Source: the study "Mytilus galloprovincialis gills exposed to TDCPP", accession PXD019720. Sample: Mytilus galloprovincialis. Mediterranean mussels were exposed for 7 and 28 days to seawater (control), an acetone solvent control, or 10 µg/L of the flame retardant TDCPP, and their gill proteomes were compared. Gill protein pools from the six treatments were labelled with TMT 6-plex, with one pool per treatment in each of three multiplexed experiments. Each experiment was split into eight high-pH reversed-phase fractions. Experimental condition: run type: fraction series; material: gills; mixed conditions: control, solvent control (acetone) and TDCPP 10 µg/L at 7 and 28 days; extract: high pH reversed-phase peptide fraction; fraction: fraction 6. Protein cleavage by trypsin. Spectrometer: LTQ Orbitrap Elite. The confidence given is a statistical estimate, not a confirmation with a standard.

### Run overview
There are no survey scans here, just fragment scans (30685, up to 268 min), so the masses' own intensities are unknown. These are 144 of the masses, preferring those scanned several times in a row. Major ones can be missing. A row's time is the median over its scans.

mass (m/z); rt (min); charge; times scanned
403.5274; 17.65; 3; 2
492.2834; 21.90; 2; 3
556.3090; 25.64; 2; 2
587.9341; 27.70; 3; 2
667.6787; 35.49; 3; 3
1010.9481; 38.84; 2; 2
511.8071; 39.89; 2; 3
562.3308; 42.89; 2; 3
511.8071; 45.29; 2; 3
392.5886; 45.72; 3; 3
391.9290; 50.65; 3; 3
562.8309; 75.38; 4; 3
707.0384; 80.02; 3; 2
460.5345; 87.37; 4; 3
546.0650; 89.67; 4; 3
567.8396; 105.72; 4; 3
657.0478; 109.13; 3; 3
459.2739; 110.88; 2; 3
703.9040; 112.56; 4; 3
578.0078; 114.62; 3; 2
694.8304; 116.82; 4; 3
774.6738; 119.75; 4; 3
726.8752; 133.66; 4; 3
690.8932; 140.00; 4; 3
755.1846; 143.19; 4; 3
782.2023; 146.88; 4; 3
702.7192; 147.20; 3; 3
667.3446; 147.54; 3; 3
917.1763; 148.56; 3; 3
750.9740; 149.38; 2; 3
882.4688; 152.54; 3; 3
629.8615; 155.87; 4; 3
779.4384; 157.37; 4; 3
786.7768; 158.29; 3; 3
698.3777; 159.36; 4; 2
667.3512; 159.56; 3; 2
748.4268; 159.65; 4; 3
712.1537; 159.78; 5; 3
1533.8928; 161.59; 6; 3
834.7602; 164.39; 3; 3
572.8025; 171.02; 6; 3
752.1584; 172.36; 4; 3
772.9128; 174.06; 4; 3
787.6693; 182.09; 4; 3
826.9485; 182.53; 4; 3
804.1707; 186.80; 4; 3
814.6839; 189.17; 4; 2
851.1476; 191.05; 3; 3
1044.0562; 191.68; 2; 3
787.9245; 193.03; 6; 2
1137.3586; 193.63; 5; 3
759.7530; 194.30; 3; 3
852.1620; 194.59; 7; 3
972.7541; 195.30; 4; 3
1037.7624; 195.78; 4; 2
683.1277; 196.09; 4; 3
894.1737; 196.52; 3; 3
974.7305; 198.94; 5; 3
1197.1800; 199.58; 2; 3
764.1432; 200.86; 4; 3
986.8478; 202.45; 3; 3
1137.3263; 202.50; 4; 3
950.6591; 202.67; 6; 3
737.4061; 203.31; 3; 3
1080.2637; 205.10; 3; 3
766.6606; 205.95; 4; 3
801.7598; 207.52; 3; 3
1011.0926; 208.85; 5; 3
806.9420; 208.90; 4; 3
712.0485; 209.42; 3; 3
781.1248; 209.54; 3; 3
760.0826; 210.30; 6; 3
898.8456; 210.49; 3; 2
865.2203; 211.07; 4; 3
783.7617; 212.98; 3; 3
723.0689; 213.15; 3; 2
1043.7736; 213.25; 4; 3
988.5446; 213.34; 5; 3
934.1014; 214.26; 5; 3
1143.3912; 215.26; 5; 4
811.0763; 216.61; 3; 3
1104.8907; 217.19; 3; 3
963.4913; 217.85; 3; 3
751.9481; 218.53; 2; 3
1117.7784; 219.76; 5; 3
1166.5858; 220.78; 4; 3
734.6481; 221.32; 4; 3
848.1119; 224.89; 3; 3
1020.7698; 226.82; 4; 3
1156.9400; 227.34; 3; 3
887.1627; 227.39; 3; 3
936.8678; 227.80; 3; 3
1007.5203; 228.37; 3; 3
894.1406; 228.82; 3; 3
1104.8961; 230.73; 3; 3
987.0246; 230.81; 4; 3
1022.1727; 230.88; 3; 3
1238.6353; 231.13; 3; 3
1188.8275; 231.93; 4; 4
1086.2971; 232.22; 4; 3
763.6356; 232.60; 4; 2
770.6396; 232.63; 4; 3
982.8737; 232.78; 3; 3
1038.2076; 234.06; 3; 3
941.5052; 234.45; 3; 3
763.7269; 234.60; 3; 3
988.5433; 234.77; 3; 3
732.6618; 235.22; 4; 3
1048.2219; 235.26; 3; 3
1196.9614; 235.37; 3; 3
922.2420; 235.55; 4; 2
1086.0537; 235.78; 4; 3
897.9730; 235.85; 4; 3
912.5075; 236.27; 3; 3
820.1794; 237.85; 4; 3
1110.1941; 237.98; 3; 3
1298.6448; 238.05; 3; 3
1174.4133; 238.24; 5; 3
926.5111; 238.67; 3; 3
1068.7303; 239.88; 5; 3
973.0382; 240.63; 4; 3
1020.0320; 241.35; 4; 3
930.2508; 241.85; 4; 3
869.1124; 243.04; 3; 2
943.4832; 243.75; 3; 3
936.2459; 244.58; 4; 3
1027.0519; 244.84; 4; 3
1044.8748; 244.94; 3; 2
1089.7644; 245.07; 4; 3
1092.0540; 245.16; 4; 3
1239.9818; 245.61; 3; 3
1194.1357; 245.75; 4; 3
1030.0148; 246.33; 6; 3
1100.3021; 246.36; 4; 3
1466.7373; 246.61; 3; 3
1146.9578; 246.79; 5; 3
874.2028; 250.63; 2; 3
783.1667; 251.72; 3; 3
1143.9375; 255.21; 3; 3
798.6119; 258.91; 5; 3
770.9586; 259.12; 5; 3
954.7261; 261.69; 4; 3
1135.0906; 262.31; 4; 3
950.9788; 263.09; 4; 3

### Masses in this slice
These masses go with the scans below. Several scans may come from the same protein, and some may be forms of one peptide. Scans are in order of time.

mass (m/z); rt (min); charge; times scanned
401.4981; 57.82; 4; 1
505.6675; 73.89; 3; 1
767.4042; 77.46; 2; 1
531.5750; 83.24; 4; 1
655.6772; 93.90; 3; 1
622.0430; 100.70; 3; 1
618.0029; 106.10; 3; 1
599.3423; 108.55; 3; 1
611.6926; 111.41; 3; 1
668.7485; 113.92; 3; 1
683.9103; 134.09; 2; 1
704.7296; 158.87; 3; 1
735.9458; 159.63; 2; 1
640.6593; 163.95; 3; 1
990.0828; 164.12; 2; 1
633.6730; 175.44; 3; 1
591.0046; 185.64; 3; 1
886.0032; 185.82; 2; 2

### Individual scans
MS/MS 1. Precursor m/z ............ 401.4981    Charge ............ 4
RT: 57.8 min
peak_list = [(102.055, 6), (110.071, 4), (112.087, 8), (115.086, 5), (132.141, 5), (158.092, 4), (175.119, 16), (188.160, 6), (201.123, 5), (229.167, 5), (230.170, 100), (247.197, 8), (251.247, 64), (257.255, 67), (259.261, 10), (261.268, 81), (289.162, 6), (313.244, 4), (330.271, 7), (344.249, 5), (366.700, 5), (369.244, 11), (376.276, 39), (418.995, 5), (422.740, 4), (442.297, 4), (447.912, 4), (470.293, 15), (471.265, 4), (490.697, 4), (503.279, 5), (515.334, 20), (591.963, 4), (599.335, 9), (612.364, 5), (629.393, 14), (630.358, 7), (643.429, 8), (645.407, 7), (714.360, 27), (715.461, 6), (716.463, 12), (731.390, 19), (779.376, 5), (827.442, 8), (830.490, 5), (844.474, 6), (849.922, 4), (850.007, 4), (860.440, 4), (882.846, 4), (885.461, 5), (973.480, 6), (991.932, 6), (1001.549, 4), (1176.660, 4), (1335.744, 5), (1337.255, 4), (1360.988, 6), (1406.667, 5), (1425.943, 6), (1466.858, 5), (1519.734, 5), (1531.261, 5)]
What it could be:
* [TMT6plex]-RTEDLLNRK[TMT6plex]	very likely, 90%
What each peak is:
ion	m/z
E immonium	102.055
R-NH3 immonium	112.087
cleaved tag	230.170
y1+	376.276
b5++	422.740
b2-NH3+	470.293
b3-NH3+	599.335
y3-NH3+	629.393
b4-NH3+	714.360
b4+	731.390
b5-NH3+	827.442
b5+	844.474

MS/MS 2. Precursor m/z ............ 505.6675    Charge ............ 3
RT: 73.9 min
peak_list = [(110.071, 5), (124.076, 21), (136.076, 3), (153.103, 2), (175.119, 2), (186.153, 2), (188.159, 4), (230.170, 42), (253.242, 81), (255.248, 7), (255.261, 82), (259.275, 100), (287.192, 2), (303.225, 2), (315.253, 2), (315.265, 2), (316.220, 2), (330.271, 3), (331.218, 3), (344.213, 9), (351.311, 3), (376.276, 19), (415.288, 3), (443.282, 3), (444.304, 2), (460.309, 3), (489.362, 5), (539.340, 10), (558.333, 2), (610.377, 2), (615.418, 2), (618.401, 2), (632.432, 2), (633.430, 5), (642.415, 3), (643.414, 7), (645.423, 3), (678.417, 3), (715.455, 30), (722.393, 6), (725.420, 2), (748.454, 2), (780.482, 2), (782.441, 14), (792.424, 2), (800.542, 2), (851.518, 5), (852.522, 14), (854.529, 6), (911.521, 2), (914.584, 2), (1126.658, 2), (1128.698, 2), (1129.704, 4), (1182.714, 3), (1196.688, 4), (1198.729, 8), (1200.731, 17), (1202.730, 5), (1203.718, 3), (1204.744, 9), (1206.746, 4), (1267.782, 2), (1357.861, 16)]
What it could be:
* [TMT6plex]-NVK[TMT6plex]PEIK[TMT6plex]	very likely, 90%
What each peak is:
ion	m/z
cleaved tag	230.170
a1+	316.220
b1+	344.213
y1+	376.276
a2+	415.288
b2+	443.282
y2+	489.362
y3+	618.401
y4+	715.455
b3+	800.542

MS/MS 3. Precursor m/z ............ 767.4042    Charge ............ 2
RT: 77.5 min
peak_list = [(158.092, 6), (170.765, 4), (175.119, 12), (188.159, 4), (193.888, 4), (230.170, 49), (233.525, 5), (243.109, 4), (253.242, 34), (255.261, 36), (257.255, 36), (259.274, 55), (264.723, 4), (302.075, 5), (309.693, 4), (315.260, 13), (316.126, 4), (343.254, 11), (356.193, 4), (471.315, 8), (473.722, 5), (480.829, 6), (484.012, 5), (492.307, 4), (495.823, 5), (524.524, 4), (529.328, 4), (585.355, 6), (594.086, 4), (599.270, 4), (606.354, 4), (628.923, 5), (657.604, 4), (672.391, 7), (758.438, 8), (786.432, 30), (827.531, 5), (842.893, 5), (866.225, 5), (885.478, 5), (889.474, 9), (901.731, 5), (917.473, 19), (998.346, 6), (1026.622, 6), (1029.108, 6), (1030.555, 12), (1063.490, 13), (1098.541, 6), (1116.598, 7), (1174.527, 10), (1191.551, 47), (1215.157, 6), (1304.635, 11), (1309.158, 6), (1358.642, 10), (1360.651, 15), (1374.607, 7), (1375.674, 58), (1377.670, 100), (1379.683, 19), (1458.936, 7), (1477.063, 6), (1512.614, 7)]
What it could be:
* [TMT6plex]-IQNSNMLNQSR	near certain, 99%
What each peak is:
ion	m/z
y1-NH3+	158.092
y1+	175.119
cleaved tag	230.170
a1+	315.260
int(NSN)	316.126
b1+	343.254
int(LNQ)	356.193
b2+	471.315
b3+	585.355
b4+	672.391
a5+	758.438
b5+	786.432
a6+	889.474
b6+	917.473
b7+	1030.555
y9+	1063.490
y10-NH3+	1174.527
y10+	1191.551

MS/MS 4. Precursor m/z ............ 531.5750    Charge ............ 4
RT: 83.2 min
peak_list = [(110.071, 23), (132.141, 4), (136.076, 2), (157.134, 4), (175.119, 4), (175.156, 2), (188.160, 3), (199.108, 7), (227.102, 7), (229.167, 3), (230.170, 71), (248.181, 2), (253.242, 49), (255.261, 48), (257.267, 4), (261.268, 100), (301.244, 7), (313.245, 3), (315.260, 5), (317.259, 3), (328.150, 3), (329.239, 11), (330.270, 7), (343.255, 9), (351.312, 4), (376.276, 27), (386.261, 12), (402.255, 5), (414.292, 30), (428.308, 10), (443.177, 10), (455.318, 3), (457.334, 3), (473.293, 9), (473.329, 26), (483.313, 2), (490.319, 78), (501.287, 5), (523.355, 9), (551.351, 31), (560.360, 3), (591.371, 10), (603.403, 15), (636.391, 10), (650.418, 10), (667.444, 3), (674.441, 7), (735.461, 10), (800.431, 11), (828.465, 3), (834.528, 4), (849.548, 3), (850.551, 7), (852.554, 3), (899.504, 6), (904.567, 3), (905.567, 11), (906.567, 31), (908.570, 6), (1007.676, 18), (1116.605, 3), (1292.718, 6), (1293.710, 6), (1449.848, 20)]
What it could be:
* [TMT6plex]-LAHVK[TMT6plex]PETDAINK[TMT6plex]	near certain, 99%
What each peak is:
ion	m/z
H immonium	110.071
cleaved tag	230.170
a1+	315.260
int(PET)	328.150
b1+	343.255
y1+	376.276
b2+	414.292
int(PETD)	443.177
y2-NH3+	473.293
y2+	490.319
a3+	523.355
b3+	551.351
y3+	603.403
b4+	650.418
y4+	674.441
b5+	1007.676
y8+	1116.605
b9+	1449.848

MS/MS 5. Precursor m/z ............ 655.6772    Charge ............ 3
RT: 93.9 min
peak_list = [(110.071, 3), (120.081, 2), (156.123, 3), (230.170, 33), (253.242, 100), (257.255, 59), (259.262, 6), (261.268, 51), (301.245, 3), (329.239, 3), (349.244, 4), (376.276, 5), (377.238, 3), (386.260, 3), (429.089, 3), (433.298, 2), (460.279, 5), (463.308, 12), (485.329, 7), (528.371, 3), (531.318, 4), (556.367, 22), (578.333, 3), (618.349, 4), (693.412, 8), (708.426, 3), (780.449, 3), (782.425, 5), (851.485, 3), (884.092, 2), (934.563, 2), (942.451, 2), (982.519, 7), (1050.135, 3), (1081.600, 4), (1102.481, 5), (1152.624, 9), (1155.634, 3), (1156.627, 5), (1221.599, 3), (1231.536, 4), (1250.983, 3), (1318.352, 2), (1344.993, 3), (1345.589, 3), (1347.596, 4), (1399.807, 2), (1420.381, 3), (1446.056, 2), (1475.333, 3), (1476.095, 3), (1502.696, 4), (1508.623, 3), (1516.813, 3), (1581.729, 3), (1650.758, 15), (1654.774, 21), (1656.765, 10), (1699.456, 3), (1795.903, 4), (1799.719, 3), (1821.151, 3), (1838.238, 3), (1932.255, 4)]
What it could be:
* [TMT6plex]-FK[TMT6plex]EC[Carbamidomethyl]C[Carbamidomethyl]GFDSK[TMT6plex]	very likely, 90%
What each peak is:
ion	m/z
F immonium	120.081
cleaved tag	230.170
a1+	349.244
y1+	376.276
b1+	377.238
y2+	463.308
y3+	578.333
y5+	782.425
y6+	942.451
y7+	1102.481
y8+	1231.536
b8+	1502.696

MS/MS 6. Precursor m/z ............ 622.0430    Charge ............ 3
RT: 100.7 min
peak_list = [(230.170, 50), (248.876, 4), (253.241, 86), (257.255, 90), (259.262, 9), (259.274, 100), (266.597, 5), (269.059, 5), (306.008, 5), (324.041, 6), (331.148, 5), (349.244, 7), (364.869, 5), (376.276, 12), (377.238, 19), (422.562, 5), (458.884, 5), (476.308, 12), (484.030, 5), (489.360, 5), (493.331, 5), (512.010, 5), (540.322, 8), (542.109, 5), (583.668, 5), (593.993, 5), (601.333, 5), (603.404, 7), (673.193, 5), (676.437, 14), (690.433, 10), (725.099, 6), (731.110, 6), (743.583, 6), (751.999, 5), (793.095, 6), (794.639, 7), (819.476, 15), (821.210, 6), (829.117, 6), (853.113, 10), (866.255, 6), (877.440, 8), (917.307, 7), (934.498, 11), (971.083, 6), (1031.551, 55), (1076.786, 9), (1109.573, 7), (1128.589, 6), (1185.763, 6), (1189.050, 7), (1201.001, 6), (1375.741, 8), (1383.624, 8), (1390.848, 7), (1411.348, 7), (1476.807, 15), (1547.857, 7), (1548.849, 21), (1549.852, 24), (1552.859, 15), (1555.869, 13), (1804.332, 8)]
What it could be:
* [TMT6plex]-FVK[TMT6plex]PDESNIK[TMT6plex]	near certain, 99%
What each peak is:
ion	m/z
cleaved tag	230.170
a1+	349.244
y1+	376.276
b1+	377.238
b2+	476.308
y2+	489.360
y3+	603.404
y4+	690.433
y5+	819.476
y6+	934.498
y7+	1031.551
b8+	1375.741

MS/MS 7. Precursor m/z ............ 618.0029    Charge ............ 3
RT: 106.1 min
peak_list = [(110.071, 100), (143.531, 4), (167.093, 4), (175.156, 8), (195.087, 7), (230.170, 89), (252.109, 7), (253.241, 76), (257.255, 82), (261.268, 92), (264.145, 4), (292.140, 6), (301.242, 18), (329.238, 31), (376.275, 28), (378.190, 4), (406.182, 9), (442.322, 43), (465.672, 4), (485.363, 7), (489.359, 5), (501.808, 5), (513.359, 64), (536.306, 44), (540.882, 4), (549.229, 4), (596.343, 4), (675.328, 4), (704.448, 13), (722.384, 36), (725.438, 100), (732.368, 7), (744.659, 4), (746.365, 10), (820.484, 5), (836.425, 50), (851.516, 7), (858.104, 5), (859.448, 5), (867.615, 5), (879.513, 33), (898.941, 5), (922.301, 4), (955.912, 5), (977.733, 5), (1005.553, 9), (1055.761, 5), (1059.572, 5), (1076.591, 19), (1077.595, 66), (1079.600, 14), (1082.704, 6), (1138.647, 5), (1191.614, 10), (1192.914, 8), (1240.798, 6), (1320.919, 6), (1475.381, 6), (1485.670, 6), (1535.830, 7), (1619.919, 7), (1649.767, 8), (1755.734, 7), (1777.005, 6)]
What it could be:
* [TMT6plex]-VLAPDPGHNWC[Carbamidomethyl]K[TMT6plex]	near certain, 99%
What each peak is:
ion	m/z
H immonium	110.071
int(GH-CO)	167.093
int(GH)	195.087
cleaved tag	230.170
int(HN)	252.109
int(PGH)	292.140
a1+	301.242
b1+	329.238
y1+	376.275
int(PGHN)	406.182
b2+	442.322
a3+	485.363
b3+	513.359
y2+	536.306
y3+	722.384
b5+	725.438
y4+	836.425
a7+	851.516
b7+	879.513

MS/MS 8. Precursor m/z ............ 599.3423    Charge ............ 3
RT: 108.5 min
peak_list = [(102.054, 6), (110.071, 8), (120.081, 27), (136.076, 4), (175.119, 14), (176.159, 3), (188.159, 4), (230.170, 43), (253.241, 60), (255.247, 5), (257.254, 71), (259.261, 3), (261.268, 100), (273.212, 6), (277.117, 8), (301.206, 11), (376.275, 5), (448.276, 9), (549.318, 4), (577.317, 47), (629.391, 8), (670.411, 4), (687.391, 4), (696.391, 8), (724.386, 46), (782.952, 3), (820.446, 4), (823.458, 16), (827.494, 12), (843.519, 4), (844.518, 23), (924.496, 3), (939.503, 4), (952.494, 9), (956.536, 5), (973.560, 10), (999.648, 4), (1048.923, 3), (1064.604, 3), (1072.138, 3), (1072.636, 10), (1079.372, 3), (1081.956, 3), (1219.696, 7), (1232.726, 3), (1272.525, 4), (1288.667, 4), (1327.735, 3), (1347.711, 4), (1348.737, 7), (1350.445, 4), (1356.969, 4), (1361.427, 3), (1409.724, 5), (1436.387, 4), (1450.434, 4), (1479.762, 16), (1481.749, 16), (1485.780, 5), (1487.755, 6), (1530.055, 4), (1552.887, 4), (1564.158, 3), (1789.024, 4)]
What it could be:
* [TMT6plex]-AFEFVEPTNK[TMT6plex]R	near certain, 99%
What each peak is:
ion	m/z
E immonium	102.054
F immonium	120.081
y1+	175.119
cleaved tag	230.170
a1+	273.212
b1+	301.206
b2+	448.276
a3+	549.318
b3+	577.317
y3-NH3+	629.391
int(PTNK[TMT6plex])	670.411
a4+	696.391
b4+	724.386
b5+	823.458
y5-NH3+	827.494
y5+	844.518
a6+	924.496
b6+	952.494
y6-NH3+	956.536
y6+	973.560
y7+	1072.636
y8+	1219.696
y9+	1348.737

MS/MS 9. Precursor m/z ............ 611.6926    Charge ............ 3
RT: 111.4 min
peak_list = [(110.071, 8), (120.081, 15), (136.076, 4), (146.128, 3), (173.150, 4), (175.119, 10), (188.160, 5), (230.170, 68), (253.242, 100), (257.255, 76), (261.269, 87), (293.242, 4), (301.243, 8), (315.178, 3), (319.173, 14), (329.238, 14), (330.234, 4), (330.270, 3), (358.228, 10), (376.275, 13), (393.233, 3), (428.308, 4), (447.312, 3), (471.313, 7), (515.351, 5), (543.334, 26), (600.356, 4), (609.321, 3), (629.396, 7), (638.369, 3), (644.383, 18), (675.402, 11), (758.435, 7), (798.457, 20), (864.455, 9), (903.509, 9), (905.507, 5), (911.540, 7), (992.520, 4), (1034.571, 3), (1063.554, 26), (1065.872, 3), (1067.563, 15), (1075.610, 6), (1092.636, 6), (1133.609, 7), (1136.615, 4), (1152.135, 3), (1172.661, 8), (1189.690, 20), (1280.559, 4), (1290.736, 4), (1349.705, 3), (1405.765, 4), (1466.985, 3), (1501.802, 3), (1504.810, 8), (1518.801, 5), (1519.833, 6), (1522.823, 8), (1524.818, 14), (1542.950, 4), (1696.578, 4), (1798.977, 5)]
What it could be:
* [TMT6plex]-VVDTPGLFENRK[TMT6plex]	near certain, 99%
What each peak is:
ion	m/z
F immonium	120.081
cleaved tag	230.170
a1+	301.243
b1+	329.238
y1+	376.275
b2+	428.308
y2-NH3+	515.351
b3+	543.334
y3-NH3+	629.396
b4+	644.383
y4-NH3+	758.435
b6+	798.457
y5-NH3+	905.507
b7+	911.540
y7-NH3+	1075.610
y7+	1092.636
y8-NH3+	1172.661
y8+	1189.690
y9+	1290.736
y10+	1405.765

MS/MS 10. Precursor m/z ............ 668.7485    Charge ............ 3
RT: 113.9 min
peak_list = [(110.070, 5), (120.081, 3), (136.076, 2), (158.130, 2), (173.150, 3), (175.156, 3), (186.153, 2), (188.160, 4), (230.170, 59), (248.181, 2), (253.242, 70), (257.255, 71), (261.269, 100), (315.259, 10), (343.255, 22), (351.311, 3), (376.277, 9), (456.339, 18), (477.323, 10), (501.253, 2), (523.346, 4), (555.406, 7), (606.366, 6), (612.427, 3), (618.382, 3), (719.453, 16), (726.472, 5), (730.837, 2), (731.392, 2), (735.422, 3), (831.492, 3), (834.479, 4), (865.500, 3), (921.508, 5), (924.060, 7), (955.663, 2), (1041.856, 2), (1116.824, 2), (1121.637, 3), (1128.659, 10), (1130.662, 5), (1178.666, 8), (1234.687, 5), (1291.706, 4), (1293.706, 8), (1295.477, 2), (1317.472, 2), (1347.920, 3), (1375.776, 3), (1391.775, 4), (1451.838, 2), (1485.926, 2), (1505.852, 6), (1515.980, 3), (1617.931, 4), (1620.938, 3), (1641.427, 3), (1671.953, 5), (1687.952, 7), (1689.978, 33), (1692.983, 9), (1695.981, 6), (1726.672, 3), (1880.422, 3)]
What it could be:
* [TMT6plex]-LLVGNK[TMT6plex]SDLETK[TMT6plex]	near certain, 99%
What each peak is:
ion	m/z
cleaved tag	230.170
a1+	315.259
b1+	343.255
y1+	376.277
b2+	456.339
y2+	477.323
b3+	555.406
y3+	606.366
b4+	612.427
y4+	719.453
b5+	726.472
y11++	831.492
y5+	834.479
y6+	921.508
y8-NH3+	1375.776

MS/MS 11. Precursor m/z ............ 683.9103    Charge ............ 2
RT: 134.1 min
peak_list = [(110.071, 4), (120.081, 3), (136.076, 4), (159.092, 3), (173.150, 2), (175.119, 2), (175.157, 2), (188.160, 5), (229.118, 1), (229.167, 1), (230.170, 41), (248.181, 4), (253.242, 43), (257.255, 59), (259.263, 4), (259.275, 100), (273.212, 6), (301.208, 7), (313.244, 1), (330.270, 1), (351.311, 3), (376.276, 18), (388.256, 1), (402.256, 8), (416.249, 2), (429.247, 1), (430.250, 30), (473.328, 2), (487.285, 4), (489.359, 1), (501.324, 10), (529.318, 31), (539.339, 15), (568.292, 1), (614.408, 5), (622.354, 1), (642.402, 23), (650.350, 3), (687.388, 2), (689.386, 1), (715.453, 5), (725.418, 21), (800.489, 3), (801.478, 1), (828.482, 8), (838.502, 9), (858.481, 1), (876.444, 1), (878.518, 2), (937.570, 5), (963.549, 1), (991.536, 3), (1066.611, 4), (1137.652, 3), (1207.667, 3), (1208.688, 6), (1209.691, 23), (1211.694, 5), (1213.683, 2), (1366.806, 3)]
What it could be:
* [TMT6plex]-AEVIWYK[TMT6plex]	near certain, 99%
What each peak is:
ion	m/z
Y immonium	136.076
W immonium	159.092
cleaved tag	230.170
a1+	273.212
b1+	301.208
y1+	376.276
a2+	402.256
b2+	430.250
a3+	501.324
b3+	529.318
y2+	539.339
a4+	614.408
b4+	642.402
y3+	725.418
a5+	800.489
b5+	828.482
y4+	838.502
y5+	937.570
a6+	963.549
b6+	991.536
y6+	1066.611
parent+	1366.806

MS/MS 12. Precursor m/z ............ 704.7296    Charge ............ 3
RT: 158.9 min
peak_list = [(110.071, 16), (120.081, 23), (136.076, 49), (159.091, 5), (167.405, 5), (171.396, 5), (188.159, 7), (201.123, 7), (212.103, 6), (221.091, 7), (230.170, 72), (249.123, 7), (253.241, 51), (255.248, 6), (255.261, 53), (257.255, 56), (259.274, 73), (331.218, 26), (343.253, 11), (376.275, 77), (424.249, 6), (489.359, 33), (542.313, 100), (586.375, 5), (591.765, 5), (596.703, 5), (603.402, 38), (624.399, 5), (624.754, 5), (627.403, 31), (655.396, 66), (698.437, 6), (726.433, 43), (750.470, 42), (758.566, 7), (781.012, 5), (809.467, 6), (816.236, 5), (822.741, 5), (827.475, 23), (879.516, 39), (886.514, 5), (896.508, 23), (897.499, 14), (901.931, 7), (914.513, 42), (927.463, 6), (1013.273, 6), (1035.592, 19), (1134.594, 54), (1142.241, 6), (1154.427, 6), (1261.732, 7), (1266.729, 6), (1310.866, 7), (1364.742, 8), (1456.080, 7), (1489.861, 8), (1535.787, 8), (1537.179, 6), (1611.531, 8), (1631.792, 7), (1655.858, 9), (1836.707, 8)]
What it could be:
* [TMT6plex]-TPNIATSYGVEFNIK[TMT6plex]	near certain, 99%
What each peak is:
ion	m/z
F immonium	120.081
Y immonium	136.076
int(PN)	212.103
int(YG)	221.091
cleaved tag	230.170
b1+	331.218
y1+	376.275
y2+	489.359
b3+	542.313
y3-NH3+	586.375
y3+	603.402
a4+	627.403
b4+	655.396
a5+	698.437
b5+	726.433
y4+	750.470
b6-H2O+	809.467
b6+	827.475
y5+	879.516
a7+	886.514
b7-H2O+	896.508
b7+	914.513
b9+	1134.594

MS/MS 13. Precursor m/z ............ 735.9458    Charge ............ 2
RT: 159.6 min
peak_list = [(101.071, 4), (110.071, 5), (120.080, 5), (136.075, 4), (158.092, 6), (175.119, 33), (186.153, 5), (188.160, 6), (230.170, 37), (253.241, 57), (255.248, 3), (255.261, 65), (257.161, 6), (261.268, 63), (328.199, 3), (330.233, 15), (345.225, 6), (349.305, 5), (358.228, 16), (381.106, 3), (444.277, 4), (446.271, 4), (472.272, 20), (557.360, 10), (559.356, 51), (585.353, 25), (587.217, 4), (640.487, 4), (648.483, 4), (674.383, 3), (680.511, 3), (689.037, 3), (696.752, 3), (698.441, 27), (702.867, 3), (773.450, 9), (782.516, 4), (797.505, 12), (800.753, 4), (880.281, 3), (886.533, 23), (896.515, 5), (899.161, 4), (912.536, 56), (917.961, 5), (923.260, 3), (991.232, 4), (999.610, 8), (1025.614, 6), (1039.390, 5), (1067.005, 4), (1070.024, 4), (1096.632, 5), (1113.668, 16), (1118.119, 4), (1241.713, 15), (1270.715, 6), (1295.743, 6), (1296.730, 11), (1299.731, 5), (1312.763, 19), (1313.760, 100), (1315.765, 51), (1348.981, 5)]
What it could be:
* [TMT6plex]-QNLLVDLTAVR	near certain, 99%
What each peak is:
ion	m/z
Q immonium	101.071
y1-NH3+	158.092
y1+	175.119
cleaved tag	230.170
y2-NH3+	257.161
y3-NH3+	328.199
a1+	330.233
y3+	345.225
b1+	358.228
a2+	444.277
y4+	446.271
b2+	472.272
a3+	557.360
y5+	559.356
b3+	585.353
y6+	674.383
b4+	698.441
y7+	773.450
b5+	797.505
y8+	886.533
b6+	912.536
y9+	999.610
b7+	1025.614
y10-NH3+	1096.632
y10+	1113.668

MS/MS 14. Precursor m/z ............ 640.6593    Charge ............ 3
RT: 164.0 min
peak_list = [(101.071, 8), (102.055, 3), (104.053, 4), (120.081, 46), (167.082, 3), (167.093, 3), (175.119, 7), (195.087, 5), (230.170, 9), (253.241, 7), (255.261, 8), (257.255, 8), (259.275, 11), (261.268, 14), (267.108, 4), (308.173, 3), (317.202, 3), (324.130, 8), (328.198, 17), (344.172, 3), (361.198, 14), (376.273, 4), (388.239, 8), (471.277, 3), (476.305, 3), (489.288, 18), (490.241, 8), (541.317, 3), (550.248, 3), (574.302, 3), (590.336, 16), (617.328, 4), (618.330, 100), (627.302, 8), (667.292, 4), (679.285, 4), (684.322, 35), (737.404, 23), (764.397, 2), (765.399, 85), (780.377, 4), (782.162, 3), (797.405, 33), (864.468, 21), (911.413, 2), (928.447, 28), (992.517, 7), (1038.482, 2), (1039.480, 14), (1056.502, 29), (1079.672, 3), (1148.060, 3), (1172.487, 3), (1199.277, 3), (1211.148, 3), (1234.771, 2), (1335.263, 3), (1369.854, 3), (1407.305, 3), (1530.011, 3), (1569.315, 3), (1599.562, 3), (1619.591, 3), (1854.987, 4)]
What it could be:
* [TMT6plex]-SATEFVQMLGHEWR	near certain, 99%
What each peak is:
ion	m/z
Q immonium	101.071
E immonium	102.055
M immonium	104.053
F immonium	120.081
int(GH-CO)	167.093
y1+	175.119
int(GH)	195.087
cleaved tag	230.170
int(HE)	267.108
int(LGH)	308.173
b1+	317.202
int(GHE)	324.130
y2-NH3+	344.172
y2+	361.198
b2+	388.239
b3-H2O+	471.277
b3+	489.288
y3+	490.241
a4+	590.336
b4+	618.330
y4+	627.302
y5-NH3+	667.292
y5+	684.322
a5+	737.404
b5+	765.399
y6+	797.405
b6+	864.468
y7-NH3+	911.413
y7+	928.447
b7+	992.517
y8-NH3+	1039.480
y8+	1056.502

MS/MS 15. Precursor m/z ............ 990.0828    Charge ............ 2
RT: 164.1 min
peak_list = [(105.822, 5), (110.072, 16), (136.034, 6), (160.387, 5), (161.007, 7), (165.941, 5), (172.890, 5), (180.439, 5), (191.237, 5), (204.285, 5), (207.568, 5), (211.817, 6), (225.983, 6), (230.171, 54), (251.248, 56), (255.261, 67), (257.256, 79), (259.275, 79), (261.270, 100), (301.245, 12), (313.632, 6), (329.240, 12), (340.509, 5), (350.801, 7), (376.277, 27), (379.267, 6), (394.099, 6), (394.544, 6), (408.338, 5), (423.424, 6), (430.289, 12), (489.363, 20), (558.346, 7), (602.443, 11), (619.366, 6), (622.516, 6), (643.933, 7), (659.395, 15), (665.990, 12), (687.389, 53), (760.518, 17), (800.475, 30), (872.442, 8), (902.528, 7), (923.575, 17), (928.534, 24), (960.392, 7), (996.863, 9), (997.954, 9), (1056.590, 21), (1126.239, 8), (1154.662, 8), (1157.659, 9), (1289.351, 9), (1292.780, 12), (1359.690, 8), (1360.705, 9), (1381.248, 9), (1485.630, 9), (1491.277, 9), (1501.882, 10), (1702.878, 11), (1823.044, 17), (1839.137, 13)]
What it could be:
* [TMT6plex]-VTQELQQYGTLLK[TMT6plex]	near certain, 99%
What each peak is:
ion	m/z
cleaved tag	230.171
a1+	301.245
b1+	329.240
y1+	376.277
b2+	430.289
y2+	489.363
b3+	558.346
y3+	602.443
a4+	659.395
b4+	687.389
y5+	760.518
b5+	800.475
y6+	923.575
b6+	928.534
b7+	1056.590
y9+	1292.780
b10-NH3+	1360.705

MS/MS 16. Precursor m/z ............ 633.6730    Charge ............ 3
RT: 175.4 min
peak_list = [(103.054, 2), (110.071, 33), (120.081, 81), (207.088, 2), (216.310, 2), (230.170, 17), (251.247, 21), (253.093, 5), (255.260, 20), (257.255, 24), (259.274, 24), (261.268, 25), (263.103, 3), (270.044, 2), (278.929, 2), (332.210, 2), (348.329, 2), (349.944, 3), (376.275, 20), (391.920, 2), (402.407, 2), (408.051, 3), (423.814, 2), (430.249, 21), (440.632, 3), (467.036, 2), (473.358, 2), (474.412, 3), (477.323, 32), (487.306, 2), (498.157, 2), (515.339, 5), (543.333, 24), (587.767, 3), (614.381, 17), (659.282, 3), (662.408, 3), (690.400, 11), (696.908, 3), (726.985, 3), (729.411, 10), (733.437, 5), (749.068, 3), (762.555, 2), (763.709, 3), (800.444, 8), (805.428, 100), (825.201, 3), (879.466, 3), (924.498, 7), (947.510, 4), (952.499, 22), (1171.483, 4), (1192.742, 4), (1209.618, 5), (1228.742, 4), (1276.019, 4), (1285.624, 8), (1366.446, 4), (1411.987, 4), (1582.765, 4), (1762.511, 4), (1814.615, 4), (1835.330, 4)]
What it could be:
* [TMT6plex]-AELFDFFADHTK[TMT6plex]	near certain, 99%
What each peak is:
ion	m/z
H immonium	110.071
F immonium	120.081
cleaved tag	230.170
int(DH)	253.093
int(FD)	263.103
y1+	376.275
b2+	430.249
y2+	477.323
a3+	515.339
b3+	543.333
y3+	614.381
a4+	662.408
b4+	690.400
y4+	729.411
y5+	800.444
b5+	805.428
a6+	924.498
y6+	947.510
b6+	952.499
y8+	1209.618
b9+	1285.624

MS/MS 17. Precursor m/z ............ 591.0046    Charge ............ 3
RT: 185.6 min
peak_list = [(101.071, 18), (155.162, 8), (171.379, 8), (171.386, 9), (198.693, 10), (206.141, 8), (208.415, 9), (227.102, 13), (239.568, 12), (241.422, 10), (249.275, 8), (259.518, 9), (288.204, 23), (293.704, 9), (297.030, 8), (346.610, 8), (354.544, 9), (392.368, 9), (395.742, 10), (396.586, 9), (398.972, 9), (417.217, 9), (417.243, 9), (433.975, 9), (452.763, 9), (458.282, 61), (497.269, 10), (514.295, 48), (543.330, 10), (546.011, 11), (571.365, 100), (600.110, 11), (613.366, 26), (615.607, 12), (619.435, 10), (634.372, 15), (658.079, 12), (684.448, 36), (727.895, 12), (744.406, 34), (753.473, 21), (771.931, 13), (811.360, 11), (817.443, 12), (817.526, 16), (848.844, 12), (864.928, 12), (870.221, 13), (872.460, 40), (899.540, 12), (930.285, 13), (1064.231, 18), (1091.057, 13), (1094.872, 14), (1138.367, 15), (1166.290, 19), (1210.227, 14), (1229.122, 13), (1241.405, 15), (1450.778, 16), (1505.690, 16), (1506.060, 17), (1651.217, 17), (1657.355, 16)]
What it could be:
* [TMT6plex]-LDLISQQMVPELR	near certain, 99%
What each peak is:
ion	m/z
Q immonium	101.071
int(PE)	227.102
y2+	288.204
y3+	417.243
b2+	458.282
y4-NH3+	497.269
y4+	514.295
b3+	571.365
y5+	613.366
b4+	684.448
y6+	744.406
b5-H2O+	753.473
y7+	872.460
b6+	899.540

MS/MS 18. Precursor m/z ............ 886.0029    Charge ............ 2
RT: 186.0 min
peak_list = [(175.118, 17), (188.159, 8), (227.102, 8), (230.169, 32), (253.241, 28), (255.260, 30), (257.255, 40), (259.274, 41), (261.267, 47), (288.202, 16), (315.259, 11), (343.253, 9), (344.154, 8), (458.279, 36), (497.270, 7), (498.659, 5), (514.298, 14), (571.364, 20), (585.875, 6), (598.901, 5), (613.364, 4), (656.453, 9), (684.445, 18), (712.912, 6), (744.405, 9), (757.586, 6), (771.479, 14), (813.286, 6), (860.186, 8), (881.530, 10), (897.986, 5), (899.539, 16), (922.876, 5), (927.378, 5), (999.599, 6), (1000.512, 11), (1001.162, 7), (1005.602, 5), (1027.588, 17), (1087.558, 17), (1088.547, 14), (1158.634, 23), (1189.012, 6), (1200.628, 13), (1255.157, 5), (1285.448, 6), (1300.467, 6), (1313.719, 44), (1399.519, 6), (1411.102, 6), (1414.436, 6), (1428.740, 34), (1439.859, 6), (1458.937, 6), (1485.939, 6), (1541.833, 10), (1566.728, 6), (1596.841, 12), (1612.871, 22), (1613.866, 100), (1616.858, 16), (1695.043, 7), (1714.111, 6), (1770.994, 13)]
Same neutral mass as scan 17, at another charge and at about the same time. The peaks in common include scan 17's b2+, b3+, b4+, b6+, y2+, y4+, y5+ and y6+.
What it could be:
* [TMT6plex]-LDLISQQMVPELR	near certain, 99%
What each peak is:
ion	m/z
y1+	175.118
cleaved tag	230.169
y2+	288.202
a1+	315.259
b1+	343.253
int(SQQ)	344.154
b2+	458.279
y4-NH3+	497.270
y4+	514.298
b3+	571.364
y5+	613.364
a4+	656.453
b4+	684.445
y6+	744.405
b5+	771.479
b6-H2O+	881.530
b6+	899.539
a7+	999.599
y8+	1000.512
b7+	1027.588
y9+	1087.558
b8+	1158.634
y10+	1200.628
y11+	1313.719
y12+	1428.740
parent+	1770.994

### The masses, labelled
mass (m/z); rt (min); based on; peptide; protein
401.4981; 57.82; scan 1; [TMT6plex]-RTEDLLNRK[TMT6plex]; Fused (A0A8B6E5F5)
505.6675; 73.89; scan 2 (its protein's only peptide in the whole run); [TMT6plex]-NVK[TMT6plex]PEIK[TMT6plex]; CD109 antigen (A0A8B6BTN2) (rests on one peptide)
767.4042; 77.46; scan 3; [TMT6plex]-IQNSNMLNQSR; V-type H+-transporting ATPase subunit E (A0A8B6C2G0)
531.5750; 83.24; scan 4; [TMT6plex]-LAHVK[TMT6plex]PETDAINK[TMT6plex]; 60 kDa SS-A/Ro ribonucleoprotein (A0A8B6BMA9)
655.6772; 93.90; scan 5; [TMT6plex]-FK[TMT6plex]EC[Carbamidomethyl]C[Carbamidomethyl]GFDSK[TMT6plex]; AIG1-type G domain-containing protein (A0A8B6GWW9)
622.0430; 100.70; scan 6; [TMT6plex]-FVK[TMT6plex]PDESNIK[TMT6plex]; Uncharacterized protein (A0A8B6DM52)
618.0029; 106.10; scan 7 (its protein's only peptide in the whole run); [TMT6plex]-VLAPDPGHNWC[Carbamidomethyl]K[TMT6plex]; Uncharacterized protein (A0A8B6E9B8) (rests on one peptide)
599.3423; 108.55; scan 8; [TMT6plex]-AFEFVEPTNK[TMT6plex]R; 60 kDa SS-A/Ro ribonucleoprotein (A0A8B6BMA9)
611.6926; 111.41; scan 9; [TMT6plex]-VVDTPGLFENRK[TMT6plex]; AIG1-type G domain-containing protein (A0A8B6GWW9)
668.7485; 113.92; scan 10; [TMT6plex]-LLVGNK[TMT6plex]SDLETK[TMT6plex]; Ras-related protein Rab-1A (A0A8B6HND2)
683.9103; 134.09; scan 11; [TMT6plex]-AEVIWYK[TMT6plex]; Ig-like domain-containing protein (A0A8B6F4R8)
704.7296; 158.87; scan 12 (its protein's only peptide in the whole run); [TMT6plex]-TPNIATSYGVEFNIK[TMT6plex]; Uncharacterized protein (A0A8B6EA18) (rests on one peptide)
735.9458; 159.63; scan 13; [TMT6plex]-QNLLVDLTAVR; Fused (A0A8B6E5F5)
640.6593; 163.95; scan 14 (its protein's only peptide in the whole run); [TMT6plex]-SATEFVQMLGHEWR; HMG box domain-containing protein (A0A8B6GU25) (rests on one peptide)
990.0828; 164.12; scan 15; [TMT6plex]-VTQELQQYGTLLK[TMT6plex]; a variant or close relative of UspA domain-containing protein (A0A8B6FQ78)
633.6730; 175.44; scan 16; [TMT6plex]-AELFDFFADHTK[TMT6plex]; Sperm flagellar protein 2 (A0A8B6BM01)
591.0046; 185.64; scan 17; [TMT6plex]-LDLISQQMVPELR; V-type H+-transporting ATPase subunit E (A0A8B6C2G0)
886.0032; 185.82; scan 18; [TMT6plex]-LDLISQQMVPELR; V-type H+-transporting ATPase subunit E (A0A8B6C2G0)

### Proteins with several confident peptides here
- Scans 1 and 13: 2 peptides of Fused (MGAL_10B022898, A0A8B6E5F5). These scans cover residues 927-935 and 1031-1041 of its 1267 residues.
- Scans 3, 17 and 18: 2 peptides of V-type H+-transporting ATPase subunit E (MGAL_10B062376, A0A8B6C2G0). These scans cover residues 70-80 and 200-212 of its 226 residues.
- Scans 4 and 8: 2 peptides of 60 kDa SS-A/Ro ribonucleoprotein (MGAL_10B028108, A0A8B6BMA9). These scans cover residues 194-206 and 371-381 of its 551 residues.
- Scans 5 and 9: 2 peptides of AIG1-type G domain-containing protein (MGAL_10B018811, A0A8B6GWW9). These scans cover residues 50-59 and 77-88 of its 495 residues.